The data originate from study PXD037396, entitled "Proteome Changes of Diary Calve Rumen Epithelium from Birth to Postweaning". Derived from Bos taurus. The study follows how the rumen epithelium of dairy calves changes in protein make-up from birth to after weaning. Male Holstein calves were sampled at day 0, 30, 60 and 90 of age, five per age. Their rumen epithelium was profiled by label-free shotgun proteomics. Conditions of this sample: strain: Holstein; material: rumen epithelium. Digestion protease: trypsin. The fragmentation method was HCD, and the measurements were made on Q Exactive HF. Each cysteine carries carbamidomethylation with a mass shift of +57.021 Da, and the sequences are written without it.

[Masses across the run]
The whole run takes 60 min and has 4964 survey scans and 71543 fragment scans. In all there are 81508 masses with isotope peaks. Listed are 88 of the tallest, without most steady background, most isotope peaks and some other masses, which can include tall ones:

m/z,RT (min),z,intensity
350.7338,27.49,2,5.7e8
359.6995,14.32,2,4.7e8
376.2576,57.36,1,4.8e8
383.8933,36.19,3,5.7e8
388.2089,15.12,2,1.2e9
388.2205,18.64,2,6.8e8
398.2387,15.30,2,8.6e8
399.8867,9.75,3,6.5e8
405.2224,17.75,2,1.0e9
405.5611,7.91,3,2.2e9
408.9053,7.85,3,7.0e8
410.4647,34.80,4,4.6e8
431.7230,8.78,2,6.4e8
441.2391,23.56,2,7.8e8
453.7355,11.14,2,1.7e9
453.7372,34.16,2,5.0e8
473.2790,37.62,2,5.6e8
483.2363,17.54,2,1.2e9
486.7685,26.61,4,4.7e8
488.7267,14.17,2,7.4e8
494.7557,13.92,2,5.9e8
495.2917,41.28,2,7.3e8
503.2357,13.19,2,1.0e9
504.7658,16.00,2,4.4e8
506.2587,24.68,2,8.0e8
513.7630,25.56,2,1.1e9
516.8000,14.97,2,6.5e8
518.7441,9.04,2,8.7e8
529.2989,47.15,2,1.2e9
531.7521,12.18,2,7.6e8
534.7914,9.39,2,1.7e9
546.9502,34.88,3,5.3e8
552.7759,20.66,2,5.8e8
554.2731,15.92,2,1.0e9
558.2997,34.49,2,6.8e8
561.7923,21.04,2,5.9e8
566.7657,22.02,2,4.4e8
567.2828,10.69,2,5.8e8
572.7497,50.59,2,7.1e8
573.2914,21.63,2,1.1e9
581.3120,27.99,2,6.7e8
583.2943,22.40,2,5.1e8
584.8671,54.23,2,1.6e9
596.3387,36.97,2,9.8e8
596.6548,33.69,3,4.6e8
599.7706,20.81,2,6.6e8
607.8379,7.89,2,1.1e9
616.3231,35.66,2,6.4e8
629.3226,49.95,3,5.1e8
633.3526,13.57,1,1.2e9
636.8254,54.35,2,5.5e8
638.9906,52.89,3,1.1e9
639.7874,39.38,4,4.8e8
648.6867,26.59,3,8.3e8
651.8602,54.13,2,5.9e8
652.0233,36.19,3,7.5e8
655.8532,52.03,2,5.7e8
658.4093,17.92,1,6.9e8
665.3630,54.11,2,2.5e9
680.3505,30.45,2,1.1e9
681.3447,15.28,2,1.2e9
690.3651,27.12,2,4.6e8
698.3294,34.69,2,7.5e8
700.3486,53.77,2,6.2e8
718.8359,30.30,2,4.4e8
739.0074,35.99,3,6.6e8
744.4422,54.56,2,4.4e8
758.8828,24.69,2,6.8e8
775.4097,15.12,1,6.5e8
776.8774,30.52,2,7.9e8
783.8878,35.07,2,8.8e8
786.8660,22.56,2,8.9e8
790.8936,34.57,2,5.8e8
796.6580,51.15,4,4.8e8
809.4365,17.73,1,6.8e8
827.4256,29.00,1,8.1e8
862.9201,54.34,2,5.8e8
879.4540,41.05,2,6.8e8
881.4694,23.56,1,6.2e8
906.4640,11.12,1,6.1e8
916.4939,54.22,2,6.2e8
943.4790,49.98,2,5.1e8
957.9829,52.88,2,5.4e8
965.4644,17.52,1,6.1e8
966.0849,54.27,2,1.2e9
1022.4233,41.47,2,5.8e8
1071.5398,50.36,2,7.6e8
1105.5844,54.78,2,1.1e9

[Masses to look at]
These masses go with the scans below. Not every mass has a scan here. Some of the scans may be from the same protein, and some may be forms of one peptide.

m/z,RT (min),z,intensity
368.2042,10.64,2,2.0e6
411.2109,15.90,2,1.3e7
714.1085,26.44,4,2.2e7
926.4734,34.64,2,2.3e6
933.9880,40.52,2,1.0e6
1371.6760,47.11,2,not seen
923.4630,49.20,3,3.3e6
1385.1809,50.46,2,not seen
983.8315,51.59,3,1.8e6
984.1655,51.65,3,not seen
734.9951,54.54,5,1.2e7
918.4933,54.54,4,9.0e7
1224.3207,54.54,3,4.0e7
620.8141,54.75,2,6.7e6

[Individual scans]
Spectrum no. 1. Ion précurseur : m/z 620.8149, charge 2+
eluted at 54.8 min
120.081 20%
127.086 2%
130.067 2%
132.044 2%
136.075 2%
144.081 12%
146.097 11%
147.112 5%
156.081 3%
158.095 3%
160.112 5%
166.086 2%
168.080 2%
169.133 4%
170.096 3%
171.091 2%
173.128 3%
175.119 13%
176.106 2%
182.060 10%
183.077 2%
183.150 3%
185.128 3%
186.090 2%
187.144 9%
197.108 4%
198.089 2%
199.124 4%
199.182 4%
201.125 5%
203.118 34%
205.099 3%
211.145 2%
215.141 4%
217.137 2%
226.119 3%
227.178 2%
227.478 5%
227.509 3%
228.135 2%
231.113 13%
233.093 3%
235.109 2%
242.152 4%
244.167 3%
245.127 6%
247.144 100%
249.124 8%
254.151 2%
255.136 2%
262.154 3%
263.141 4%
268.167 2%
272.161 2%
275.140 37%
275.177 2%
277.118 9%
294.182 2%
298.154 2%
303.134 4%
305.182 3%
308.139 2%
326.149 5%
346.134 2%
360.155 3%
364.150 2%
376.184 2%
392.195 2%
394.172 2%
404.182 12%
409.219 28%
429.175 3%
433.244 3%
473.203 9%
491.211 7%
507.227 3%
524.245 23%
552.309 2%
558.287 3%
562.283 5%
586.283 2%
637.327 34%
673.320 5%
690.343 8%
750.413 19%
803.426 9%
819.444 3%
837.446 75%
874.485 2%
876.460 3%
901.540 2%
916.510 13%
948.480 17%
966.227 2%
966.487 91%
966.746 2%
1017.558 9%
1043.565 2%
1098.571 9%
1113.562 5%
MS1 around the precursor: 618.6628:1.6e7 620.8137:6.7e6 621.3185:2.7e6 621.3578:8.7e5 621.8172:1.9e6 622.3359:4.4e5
Fragment assignments: 120.081 (immonium F) | 158.095 (y1-NH3) | 173.128 (internal-SL-CO) | 175.119 (y1) | 201.125 (internal-SL) | 235.109 (internal-FS) | 245.127 (y2-NH3) | 247.144 (a2) | 249.124 (internal-FE-CO) | 262.154 (y2) | 275.140 (b2) | 277.118 (internal-FE) | 364.150 (internal-FES) | 376.184 (a3) | 392.195 (y3-NH3) | 404.182 (b3) | 409.219 (y3) | 473.203 (b4-H2O) | 491.211 (b4) | 507.227 (y4-NH3) | 524.245 (y4) | 586.283 (b5-H2O) | 637.327 (y5) | 750.413 (y6) | 819.444 (y7-H2O) | 837.446 (y7) | 948.480 (y8-H2O) | 966.487 (y8) | 1113.562 (y9)
Suggested sequence: (+26.02)-TFESLLDFSR
Confidence: 85%
Source protein: Hydroxyacyl-coenzyme A dehydrogenase, mitochondrial (HADH, F1N338)

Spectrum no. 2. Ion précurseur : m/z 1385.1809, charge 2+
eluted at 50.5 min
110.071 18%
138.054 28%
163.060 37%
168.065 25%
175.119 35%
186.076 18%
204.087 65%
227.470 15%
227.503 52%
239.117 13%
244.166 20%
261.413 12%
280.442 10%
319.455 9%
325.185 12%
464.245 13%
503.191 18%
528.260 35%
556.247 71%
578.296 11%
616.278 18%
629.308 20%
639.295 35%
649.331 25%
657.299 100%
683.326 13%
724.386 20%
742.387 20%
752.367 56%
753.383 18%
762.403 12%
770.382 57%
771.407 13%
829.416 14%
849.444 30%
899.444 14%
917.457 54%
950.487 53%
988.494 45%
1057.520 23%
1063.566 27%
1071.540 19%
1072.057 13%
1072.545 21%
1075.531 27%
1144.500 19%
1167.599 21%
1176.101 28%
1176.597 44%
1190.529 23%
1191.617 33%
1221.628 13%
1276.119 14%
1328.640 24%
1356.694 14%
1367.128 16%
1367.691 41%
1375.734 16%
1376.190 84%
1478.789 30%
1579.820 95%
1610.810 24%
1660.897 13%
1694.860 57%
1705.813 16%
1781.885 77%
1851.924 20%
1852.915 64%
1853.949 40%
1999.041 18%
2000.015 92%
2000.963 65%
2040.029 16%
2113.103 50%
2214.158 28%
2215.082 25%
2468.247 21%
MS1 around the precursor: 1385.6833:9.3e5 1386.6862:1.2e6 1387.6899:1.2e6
Fragment assignments: 110.071 (immonium H) | 175.119 (y1) | 464.245 (y4) | 528.260 (a5) | 556.247 (b5) | 578.296 (y5) | 629.308 (a6) | 639.295 (b6-H2O) | 649.331 (y6) | 657.299 (b6) | 742.387 (a7) | 752.367 (b7-H2O) | 762.403 (y7) | 770.382 (b7) | 849.444 (y8) | 899.444 (b8-H2O) | 917.457 (b8) | 950.487 (y9) | 988.494 (b9) | 1057.520 (b10-H2O) | 1063.566 (y10) | 1075.531 (b10) | 1167.599 (y22-NH3^2) | 1176.101 (y22^2) | 1176.597 (y22^2 13C) | 1190.529 (b11) | 1191.617 (y11) | 1276.119 (y24^2) | 1376.190 (p-H2O^2) | 1478.789 (y14) | 1579.820 (y15) | 1694.860 (y16) | 1781.885 (y17) | 1852.915 (y18) | 2000.015 (y19) | 2113.103 (y20) | 2214.158 (y21)
Suggested sequence: FAAEHTIFASN(+0.98)TSSLQITSLANSTTR
Confidence: 99%
Source protein: Hydroxyacyl-coenzyme A dehydrogenase, mitochondrial (HADH, F1N338)

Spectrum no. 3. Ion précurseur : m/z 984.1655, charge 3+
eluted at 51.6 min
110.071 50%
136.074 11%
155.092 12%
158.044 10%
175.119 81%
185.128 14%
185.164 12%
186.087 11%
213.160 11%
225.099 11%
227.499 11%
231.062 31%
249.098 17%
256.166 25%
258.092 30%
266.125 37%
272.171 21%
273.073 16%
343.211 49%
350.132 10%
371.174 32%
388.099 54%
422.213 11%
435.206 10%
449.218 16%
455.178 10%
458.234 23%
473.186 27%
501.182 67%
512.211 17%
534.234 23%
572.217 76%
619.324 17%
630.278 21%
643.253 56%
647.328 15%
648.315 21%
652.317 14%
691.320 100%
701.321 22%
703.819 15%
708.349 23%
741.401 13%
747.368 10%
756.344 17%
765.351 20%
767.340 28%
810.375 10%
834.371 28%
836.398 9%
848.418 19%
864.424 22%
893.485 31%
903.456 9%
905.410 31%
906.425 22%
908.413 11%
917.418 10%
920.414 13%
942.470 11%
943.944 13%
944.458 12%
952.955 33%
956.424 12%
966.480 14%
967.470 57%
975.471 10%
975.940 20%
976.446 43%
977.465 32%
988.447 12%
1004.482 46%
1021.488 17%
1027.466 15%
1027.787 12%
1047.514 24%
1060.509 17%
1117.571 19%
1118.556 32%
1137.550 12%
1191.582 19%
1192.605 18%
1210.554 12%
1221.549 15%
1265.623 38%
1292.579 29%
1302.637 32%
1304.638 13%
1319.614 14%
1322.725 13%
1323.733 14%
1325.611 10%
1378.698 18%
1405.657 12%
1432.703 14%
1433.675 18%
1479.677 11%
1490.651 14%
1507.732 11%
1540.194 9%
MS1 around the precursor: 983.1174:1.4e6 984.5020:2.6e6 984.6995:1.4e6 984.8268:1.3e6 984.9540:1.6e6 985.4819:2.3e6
Fragment assignments: 110.071 (immonium H) | 175.119 (y1) | 225.099 (b2) | 435.206 (y3) | 512.211 (b5) | 648.315 (y5) | 765.351 (b8) | 834.371 (y7) | 864.424 (b9) | 1004.482 (y9) | 1117.571 (y10) | 1302.637 (y12)
Suggested sequence: SHGTEPGVVLTLGQGDVGQLGLGENVMER as its M+1 isotope
Confidence: 90%
Source protein: Regulator of chromosome condensation (RCC1, A0A3Q1LX10)

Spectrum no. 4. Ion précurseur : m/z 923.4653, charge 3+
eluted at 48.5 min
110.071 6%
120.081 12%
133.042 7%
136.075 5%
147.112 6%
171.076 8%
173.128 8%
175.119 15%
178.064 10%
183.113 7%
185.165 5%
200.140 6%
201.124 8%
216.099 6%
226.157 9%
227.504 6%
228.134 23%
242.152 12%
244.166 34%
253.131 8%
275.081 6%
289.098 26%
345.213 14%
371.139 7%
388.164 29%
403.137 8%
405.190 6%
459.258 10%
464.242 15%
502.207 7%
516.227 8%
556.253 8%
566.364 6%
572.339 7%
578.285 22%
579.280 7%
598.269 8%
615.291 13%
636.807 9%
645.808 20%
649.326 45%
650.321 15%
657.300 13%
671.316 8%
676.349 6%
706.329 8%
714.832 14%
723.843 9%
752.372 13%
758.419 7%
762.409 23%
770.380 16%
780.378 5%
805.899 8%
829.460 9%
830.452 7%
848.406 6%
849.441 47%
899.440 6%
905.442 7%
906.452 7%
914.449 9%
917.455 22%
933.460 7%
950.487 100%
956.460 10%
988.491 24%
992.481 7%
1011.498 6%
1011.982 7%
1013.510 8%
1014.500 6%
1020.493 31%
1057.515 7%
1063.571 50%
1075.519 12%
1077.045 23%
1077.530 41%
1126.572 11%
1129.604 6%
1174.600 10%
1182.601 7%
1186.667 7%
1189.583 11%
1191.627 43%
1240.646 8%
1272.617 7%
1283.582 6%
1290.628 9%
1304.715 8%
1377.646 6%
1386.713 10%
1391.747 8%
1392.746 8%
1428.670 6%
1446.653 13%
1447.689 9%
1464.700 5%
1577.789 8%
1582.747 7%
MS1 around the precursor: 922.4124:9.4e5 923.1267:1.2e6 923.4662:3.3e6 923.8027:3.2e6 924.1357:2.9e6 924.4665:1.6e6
Relative to scan 2, the neutral mass is about 0.97 Da lighter. Recurring here: that scan's y4, y5, y6, y7, y8, y9, y10 and y11. Shifted by that mass: scan 2's b11 to 1189.583.
Fragment assignments: 110.071 (immonium H) | 120.081 (immonium F) | 173.128 (internal-SL-CO) | 175.119 (y1) | 183.113 (internal-SL-H2O) | 201.124 (internal-SL) | 216.099 (internal-NT) | 242.152 (internal-LQ) | 464.242 (y4) | 556.253 (b5) | 578.285 (y5) | 636.807 (b12-H2O^2) | 645.808 (b12^2) | 649.326 (y6) | 657.300 (b6) | 723.843 (b14-H2O^2) | 752.372 (b7-H2O) | 762.409 (y7) | 770.380 (b7) | 780.378 (b15-H2O^2) | 849.441 (y8) | 899.440 (b8-H2O) | 917.455 (b8) | 933.460 (y9-NH3) | 950.487 (y9) | 988.491 (b9) | 1057.515 (b10-H2O) | 1063.571 (y10) | 1075.519 (b10) | 1174.600 (y11-NH3) | 1189.583 (b11) | 1191.627 (y11) | 1272.617 (b12-H2O) | 1290.628 (b12) | 1304.715 (y12) | 1377.646 (b13) | 1391.747 (y13) | 1392.746 (y13 13C) | 1446.653 (b14-H2O)
Suggested sequence: FAAEHTIFASNTSSLQITSLANSTTR
Confidence: 99%
Source protein: Hydroxyacyl-coenzyme A dehydrogenase, mitochondrial (HADH, F1N338)

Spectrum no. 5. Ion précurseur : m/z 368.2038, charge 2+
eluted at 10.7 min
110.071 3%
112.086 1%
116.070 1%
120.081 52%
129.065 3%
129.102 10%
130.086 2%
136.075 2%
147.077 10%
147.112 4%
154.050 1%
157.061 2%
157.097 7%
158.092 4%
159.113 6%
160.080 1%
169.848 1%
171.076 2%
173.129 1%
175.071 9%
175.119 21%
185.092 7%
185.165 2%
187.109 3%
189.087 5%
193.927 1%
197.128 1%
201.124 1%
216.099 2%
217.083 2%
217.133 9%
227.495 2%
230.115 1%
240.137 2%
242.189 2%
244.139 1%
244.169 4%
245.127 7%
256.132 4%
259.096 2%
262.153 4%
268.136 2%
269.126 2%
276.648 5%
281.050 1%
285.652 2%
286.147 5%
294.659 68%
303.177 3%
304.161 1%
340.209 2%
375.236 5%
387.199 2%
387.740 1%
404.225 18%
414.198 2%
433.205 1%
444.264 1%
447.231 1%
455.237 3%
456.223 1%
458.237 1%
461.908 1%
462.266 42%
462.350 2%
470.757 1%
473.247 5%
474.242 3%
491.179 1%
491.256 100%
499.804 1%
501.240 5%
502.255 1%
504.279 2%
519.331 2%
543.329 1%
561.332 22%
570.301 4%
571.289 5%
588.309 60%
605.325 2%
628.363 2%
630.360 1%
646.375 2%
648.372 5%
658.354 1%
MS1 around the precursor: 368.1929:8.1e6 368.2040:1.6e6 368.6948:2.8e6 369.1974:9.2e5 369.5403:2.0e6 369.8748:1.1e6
Fragment assignments: 112.086 (immonium R-NH3) | 147.077 (a2) | 157.061 (b2-H2O) | 158.092 (y1-NH3) | 175.071 (b2) | 175.119 (y1) | 256.132 (b3-H2O) | 375.236 (y3) | 462.266 (y4) | 543.329 (y5-H2O) | 561.332 (y5) | 630.360 (y6-H2O) | 648.372 (y6)
Suggested sequence: SSVSSLR
Confidence: 95%
Source protein: Rhomboid domain containing 3 (RHBDD3, A0A3Q1M8S8)

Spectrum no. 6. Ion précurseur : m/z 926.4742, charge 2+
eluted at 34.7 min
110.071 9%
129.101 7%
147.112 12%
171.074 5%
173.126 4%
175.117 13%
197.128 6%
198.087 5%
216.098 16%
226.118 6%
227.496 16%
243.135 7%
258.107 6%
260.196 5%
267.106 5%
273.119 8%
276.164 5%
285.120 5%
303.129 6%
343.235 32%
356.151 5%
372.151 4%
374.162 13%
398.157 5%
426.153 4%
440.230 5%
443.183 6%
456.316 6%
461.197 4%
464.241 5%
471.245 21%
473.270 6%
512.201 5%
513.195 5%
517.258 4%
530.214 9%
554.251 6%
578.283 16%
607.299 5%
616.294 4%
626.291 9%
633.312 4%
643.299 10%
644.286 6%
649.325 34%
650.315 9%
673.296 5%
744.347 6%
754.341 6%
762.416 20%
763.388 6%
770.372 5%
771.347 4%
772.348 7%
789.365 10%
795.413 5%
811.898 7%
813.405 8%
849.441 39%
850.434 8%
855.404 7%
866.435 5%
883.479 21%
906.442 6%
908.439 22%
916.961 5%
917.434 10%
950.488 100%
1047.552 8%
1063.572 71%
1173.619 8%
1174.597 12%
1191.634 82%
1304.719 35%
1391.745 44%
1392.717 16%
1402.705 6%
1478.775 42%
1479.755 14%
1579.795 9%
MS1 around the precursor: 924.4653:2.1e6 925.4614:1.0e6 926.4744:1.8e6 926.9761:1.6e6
Against scan 4, this peptide measures about 916.44 Da lighter. The peaks in common include scan 4's y6, y7, y8, y9, y10, y11, y12 and y13. Shifted by that mass: that scan's b13 to 461.197 (b5 here).
Fragment assignments: 175.117 (y1) | 198.087 (internal-NT-H2O) | 216.098 (internal-NT) | 273.119 (b3) | 276.164 (y2) | 285.120 (internal-SNT-H2O) | 303.129 (internal-SNT) | 356.151 (b4-H2O) | 374.162 (b4) | 443.183 (b5-H2O) | 461.197 (b5) | 464.241 (y4) | 530.214 (b6-H2O) | 578.283 (y5) | 643.299 (b7-H2O) | 644.286 (b7-NH3) | 649.325 (y6) | 762.416 (y7) | 772.348 (b8-NH3) | 789.365 (b8) | 849.441 (y8) | 950.488 (y9) | 1063.572 (y10) | 1173.619 (y11-H2O) | 1174.597 (y11-NH3) | 1191.634 (y11) | 1304.719 (y12) | 1391.745 (y13) | 1478.775 (y14)
Suggested sequence: ASNTSSLQITSLANSTTR
Confidence: 99%
Source protein: Hydroxyacyl-coenzyme A dehydrogenase, mitochondrial (HADH, F1N338)

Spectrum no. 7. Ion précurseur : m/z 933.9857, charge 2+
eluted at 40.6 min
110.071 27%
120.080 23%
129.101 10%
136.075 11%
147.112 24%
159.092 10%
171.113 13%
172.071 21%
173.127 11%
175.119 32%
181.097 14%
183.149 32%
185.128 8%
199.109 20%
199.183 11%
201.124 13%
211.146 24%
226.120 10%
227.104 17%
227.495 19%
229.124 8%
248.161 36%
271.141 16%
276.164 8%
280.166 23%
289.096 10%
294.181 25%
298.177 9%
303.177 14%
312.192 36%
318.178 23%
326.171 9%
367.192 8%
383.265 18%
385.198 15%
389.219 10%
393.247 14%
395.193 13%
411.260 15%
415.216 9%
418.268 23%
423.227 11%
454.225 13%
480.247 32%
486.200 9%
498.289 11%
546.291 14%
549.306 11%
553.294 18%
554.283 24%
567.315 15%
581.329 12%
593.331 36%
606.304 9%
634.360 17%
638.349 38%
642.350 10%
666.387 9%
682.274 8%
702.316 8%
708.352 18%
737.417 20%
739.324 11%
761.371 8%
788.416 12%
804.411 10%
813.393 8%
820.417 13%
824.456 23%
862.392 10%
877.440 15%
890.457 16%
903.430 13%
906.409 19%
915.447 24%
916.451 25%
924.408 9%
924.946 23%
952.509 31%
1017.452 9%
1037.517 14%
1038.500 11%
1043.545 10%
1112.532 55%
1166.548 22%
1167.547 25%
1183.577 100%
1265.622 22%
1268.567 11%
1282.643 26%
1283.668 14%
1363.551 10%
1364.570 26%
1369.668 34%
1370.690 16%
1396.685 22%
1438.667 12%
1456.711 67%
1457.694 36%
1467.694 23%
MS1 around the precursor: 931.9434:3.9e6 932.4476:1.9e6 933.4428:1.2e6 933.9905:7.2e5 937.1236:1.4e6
Fragment assignments: 129.101 (y1-H2O) | 136.075 (immonium Y) | 147.112 (y1) | 171.113 (internal-VA) | 173.127 (internal-TV-CO) | 181.097 (internal-PT-H2O) | 183.149 (a2) | 199.109 (internal-PT) | 201.124 (internal-TV) | 211.146 (b2) | 248.161 (y2) | 280.166 (internal-PTV-H2O) | 289.096 (internal-ACG) | 294.181 (b3-H2O) | 298.177 (internal-PTV) | 312.192 (b3) | 383.265 (a4) | 393.247 (b4-H2O) | 411.260 (b4) | 418.268 (y4) | 498.289 (b5) | 567.315 (b6-H2O) | 581.329 (y5) | 638.349 (y6) | 666.387 (b7-H2O) | 737.417 (y7) | 824.456 (y8) | 877.440 (y18^2) | 915.447 (b9) | 916.451 (b9 13C) | 952.509 (y10) | 1112.532 (y11) | 1166.548 (y12-NH3) | 1167.547 (y12-NH3 13C) | 1183.577 (y12) | 1265.622 (y13-NH3) | 1282.643 (y13) | 1369.668 (y14) | 1456.711 (y15)
Suggested sequence: LPTVSSVACGASVGYAVTK
Confidence: 99%
Source protein: Regulator of chromosome condensation (RCC1, A0A3Q1LX10)

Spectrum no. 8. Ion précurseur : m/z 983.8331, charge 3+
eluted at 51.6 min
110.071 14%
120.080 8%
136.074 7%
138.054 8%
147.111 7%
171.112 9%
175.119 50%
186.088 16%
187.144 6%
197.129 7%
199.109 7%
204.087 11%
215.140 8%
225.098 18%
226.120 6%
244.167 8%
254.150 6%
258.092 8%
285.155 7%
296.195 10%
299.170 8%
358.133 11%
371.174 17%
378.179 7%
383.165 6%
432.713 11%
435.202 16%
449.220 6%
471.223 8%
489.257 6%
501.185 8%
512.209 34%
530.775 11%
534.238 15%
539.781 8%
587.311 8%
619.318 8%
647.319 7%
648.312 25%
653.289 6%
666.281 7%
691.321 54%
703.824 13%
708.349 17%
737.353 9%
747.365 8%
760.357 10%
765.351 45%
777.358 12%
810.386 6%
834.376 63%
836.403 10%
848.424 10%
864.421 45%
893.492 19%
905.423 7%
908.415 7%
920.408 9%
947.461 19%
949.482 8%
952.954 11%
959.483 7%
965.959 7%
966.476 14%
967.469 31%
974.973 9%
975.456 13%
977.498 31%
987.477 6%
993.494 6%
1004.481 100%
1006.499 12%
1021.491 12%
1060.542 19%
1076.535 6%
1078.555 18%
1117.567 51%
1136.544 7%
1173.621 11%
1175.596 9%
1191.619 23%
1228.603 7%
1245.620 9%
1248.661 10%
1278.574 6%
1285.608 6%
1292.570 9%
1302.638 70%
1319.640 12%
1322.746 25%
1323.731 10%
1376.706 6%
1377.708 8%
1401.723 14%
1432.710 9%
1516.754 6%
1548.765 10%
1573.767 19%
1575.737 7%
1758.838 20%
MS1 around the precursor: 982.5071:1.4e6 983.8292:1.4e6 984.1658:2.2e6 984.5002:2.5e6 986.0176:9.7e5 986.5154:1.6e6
Fragment assignments: 110.071 (immonium H) | 171.112 (internal-LG) | 175.119 (y1) | 186.088 (internal-GQ) | 187.144 (internal-LT-CO) | 197.129 (internal-LT-H2O) | 215.140 (internal-LT) | 225.098 (b2) | 254.150 (internal-PGV) | 285.155 (internal-VGQ) | 299.170 (internal-LGQ) | 358.133 (internal-GQGD) | 383.165 (b4) | 432.713 (b9^2) | 435.202 (y3) | 489.257 (b10^2) | 512.209 (b5) | 530.775 (b11-H2O^2) | 539.781 (b11^2) | 587.311 (b12-H2O^2) | 648.312 (y5) | 666.281 (b7) | 737.353 (a8) | 765.351 (b8) | 777.358 (y6) | 834.376 (y7) | 864.421 (b9) | 947.461 (y8) | 959.483 (b10-H2O) | 977.498 (b10) | 993.494 (b21-NH3^2) | 1004.481 (y9) | 1060.542 (b11-H2O) | 1078.555 (b11) | 1117.567 (y10) | 1173.621 (b12-H2O) | 1191.619 (b12) | 1228.603 (y11-NH3) | 1245.620 (y11) | 1248.661 (b13) | 1285.608 (y12-NH3) | 1302.638 (y12) | 1376.706 (b14) | 1377.708 (b14 13C) | 1401.723 (y13) | 1516.754 (y14) | 1548.765 (b16) | 1573.767 (y15) | 1758.838 (y17)
Suggested sequence: SHGTEPGVVLTLGQGDVGQLGLGENVMER
Confidence: 99%
Source protein: Regulator of chromosome condensation (RCC1, A0A3Q1LX10)

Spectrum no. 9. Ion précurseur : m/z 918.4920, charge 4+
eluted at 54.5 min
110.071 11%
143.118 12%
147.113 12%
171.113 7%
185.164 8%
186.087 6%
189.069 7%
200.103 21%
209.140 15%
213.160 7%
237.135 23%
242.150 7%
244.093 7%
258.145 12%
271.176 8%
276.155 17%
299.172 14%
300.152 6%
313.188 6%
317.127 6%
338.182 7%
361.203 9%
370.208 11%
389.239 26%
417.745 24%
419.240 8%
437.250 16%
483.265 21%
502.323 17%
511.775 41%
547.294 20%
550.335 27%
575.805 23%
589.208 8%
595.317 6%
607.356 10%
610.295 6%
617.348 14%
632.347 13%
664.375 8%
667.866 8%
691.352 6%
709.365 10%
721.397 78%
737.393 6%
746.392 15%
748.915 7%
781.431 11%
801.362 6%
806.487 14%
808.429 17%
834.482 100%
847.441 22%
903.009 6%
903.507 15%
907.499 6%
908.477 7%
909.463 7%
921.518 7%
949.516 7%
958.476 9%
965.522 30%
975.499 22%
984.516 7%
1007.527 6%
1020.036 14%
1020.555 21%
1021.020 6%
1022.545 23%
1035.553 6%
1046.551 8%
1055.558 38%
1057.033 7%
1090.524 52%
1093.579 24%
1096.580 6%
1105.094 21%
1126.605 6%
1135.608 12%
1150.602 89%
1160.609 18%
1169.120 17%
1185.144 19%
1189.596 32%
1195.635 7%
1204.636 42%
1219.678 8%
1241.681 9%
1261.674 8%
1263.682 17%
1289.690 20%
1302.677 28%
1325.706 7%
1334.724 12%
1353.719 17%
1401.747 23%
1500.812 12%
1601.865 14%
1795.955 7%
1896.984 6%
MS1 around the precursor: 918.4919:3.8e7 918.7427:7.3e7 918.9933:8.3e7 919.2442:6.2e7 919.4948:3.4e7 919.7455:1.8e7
Fragment assignments: 110.071 (immonium H) | 143.118 (internal-IG-CO) | 147.113 (y1) | 171.113 (internal-IG) | 185.164 (internal-VI-CO) | 186.087 (internal-GAG) | 189.069 (internal-MG) | 200.103 (internal-AQ) | 209.140 (a2) | 213.160 (internal-VI) | 237.135 (b2) | 242.150 (internal-AGI) | 244.093 (internal-DQ) | 258.145 (y2-H2O) | 276.155 (y2) | 299.172 (internal-AQV) | 313.188 (internal-IAQ) | 317.127 (internal-MGAG) | 338.182 (b3) | 361.203 (b8^2) | 370.208 (internal-GIAQ) | 389.239 (y3) | 417.745 (b9^2) | 419.240 (b4-H2O) | 437.250 (b4) | 483.265 (b10^2) | 502.323 (y4) | 511.775 (b11^2) | 547.294 (b12^2) | 550.335 (b5) | 575.805 (b13^2) | 607.356 (b6) | 617.348 (y5) | 632.347 (b14^2) | 664.375 (b7) | 667.866 (b15^2) | 721.397 (b8) | 746.392 (y6) | 781.431 (b17^2) | 806.487 (a9) | 808.429 (b18-NH3^2) | 834.482 (b9) | 847.441 (y7) | 958.476 (y8-NH3) | 965.522 (b10) | 975.499 (y8) | 984.516 (y18^2) | 1020.036 (y19^2) | 1022.545 (b11) | 1035.553 (b23^2) | 1046.551 (y20-H2O^2) | 1055.558 (y20^2) | 1090.524 (y9) | 1093.579 (b12) | 1096.580 (y21-NH3^2) | 1105.094 (y21^2) | 1126.605 (b25-H2O^2) | 1135.608 (b25^2) | 1150.602 (b13) | 1160.609 (y22-NH3^2) | 1169.120 (y22^2) | 1185.144 (b26^2) | 1189.596 (y10) | 1195.635 (y23-H2O^2) | 1204.636 (y23^2) | 1241.681 (b27^2) | 1263.682 (b14) | 1289.690 (y25^2) | 1302.677 (y11) | 1334.724 (b15) | 1353.719 (y27^2) | 1401.747 (y12) | 1500.812 (y13) | 1601.865 (y14) | 1795.955 (y16) | 1896.984 (y17)
Suggested sequence: HVTVIGGGLMGAGIAQVAAATGHTVVLVDQTEDILEK
Confidence: 99%
Source protein: Hydroxyacyl-coenzyme A dehydrogenase, mitochondrial (HADH, F1N338)

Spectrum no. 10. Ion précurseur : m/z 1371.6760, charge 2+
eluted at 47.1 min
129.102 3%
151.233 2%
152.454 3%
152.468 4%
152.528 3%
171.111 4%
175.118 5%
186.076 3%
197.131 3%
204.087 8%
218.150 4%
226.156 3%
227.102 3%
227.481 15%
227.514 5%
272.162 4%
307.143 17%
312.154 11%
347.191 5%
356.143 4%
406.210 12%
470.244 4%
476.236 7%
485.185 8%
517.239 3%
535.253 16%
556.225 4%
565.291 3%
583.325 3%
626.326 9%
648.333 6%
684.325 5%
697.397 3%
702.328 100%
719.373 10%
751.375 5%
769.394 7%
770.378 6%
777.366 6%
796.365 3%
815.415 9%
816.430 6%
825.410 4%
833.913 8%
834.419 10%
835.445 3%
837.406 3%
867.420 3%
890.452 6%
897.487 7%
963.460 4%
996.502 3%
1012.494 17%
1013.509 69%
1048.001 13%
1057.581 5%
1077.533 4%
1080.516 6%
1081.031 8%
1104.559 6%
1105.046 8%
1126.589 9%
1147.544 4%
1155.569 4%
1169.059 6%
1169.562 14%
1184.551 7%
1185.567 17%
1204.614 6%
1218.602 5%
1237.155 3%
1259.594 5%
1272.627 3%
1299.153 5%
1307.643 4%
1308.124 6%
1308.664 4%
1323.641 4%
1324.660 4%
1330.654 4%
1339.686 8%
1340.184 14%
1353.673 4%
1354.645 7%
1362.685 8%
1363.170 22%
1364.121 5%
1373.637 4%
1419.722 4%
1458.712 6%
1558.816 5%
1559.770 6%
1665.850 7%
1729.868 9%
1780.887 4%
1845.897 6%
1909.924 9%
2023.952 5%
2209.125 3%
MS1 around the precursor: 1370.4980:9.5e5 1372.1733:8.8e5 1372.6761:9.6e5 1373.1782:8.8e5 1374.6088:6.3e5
Fragment assignments: 129.102 (y1-H2O) | 226.156 (b2) | 307.143 (y2) | 406.210 (y3) | 517.239 (y4-H2O) | 535.253 (y4) | 648.333 (y5) | 697.397 (b6) | 719.373 (y6) | 777.366 (b14^2) | 825.410 (b15-NH3^2) | 833.913 (b15^2) | 834.419 (b15^2 13C) | 890.452 (b16^2) | 963.460 (y8) | 1012.494 (b18^2) | 1048.001 (b19^2) | 1104.559 (b20^2) | 1169.059 (b21^2) | 1169.562 (b21^2 13C) | 1185.567 (y21^2) | 1218.602 (b22^2) | 1272.627 (y11-H2O) | 1307.643 (y23^2) | 1323.641 (b12) | 1362.685 (p-H2O^2) | 1363.170 (p-NH3^2) | 1419.722 (y12) | 2023.952 (b18)
Suggested sequence: KPFPINHGETSDETLLEDAIEVCK
Confidence: 99%
Source protein: Ubiquitin carboxyl-terminal hydrolase isozyme L3 (UCHL3, Q2TBG8)

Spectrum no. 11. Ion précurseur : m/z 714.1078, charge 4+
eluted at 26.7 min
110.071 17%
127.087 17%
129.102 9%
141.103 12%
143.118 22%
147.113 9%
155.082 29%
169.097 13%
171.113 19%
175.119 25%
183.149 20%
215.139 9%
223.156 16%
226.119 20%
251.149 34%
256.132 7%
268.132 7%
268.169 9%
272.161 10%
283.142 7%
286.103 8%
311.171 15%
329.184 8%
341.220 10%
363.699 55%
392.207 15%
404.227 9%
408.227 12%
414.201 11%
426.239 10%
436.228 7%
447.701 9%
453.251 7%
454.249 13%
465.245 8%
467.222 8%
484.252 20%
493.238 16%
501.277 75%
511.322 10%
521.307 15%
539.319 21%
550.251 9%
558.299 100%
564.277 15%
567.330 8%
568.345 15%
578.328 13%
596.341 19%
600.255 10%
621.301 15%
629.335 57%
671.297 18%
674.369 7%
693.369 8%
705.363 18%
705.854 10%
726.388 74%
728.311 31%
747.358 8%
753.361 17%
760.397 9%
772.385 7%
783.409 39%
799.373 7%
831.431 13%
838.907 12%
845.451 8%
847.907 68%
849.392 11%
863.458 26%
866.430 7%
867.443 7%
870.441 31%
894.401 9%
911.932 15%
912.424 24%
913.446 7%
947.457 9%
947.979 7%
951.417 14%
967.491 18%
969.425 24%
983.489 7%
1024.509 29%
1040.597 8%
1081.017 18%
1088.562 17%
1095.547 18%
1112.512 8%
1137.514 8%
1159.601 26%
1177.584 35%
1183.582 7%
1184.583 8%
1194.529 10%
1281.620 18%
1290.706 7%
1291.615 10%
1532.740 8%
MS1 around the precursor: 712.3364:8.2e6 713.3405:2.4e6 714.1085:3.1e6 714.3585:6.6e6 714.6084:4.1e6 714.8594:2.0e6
Fragment assignments: 175.119 (y1) | 341.220 (b4) | 392.207 (y7^2) | 484.252 (y9^2) | 783.409 (y7) | 831.431 (b9) | 870.441 (y8) | 947.979 (y18^2) | 967.491 (y9) | 983.489 (b20-H2O^2) | 1088.562 (b11) | 1095.547 (y21-H2O^2) | 1183.582 (y23^2)
Suggested sequence: ILGGFASGQKETTPPSDSLPSLPEPDGR
Confidence: 75%
Source protein: non-specific protein-tyrosine kinase (TNK1, A0AAA9T3H7), if the peptide is right

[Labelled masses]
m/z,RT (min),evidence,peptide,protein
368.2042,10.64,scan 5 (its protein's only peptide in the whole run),SSVSSLR,RHBDD3 (rests on one peptide)
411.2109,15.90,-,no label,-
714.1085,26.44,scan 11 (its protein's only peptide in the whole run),ILGGFASGQKETTPPSDSLPSLPEPDGR (uncertain),"TNK1, if the peptide is right (rests on one peptide)"
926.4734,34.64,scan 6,ASNTSSLQITSLANSTTR,HADH
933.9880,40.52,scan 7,LPTVSSVACGASVGYAVTK,RCC1
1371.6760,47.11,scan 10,KPFPINHGETSDETLLEDAIEVCK,UCHL3
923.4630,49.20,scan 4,FAAEHTIFASNTSSLQITSLANSTTR,HADH
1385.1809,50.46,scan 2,FAAEHTIFASN(+0.98)TSSLQITSLANSTTR,HADH
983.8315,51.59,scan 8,SHGTEPGVVLTLGQGDVGQLGLGENVMER,RCC1
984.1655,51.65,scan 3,SHGTEPGVVLTLGQGDVGQLGLGENVMER as its M+1 isotope,RCC1
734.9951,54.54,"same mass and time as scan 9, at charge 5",HVTVIGGGLMGAGIAQVAAATGHTVVLVDQTEDILEK,HADH
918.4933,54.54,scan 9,HVTVIGGGLMGAGIAQVAAATGHTVVLVDQTEDILEK,HADH
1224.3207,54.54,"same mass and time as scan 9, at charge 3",HVTVIGGGLMGAGIAQVAAATGHTVVLVDQTEDILEK,HADH
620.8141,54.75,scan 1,(+26.02)-TFESLLDFSR,HADH

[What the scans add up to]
- Scans 1, 2, 4, 6 and 9: 4 peptides of Hydroxyacyl-coenzyme A dehydrogenase, mitochondrial (HADH, F1N338). These scans cover residues 29-65, 137-162 and 193-202 of its 314 residues.
- Scans 3, 7 and 8: 2 peptides of Regulator of chromosome condensation (RCC1, A0A3Q1LX10). These scans cover residues 65-93 and 380-398 of its 458 residues.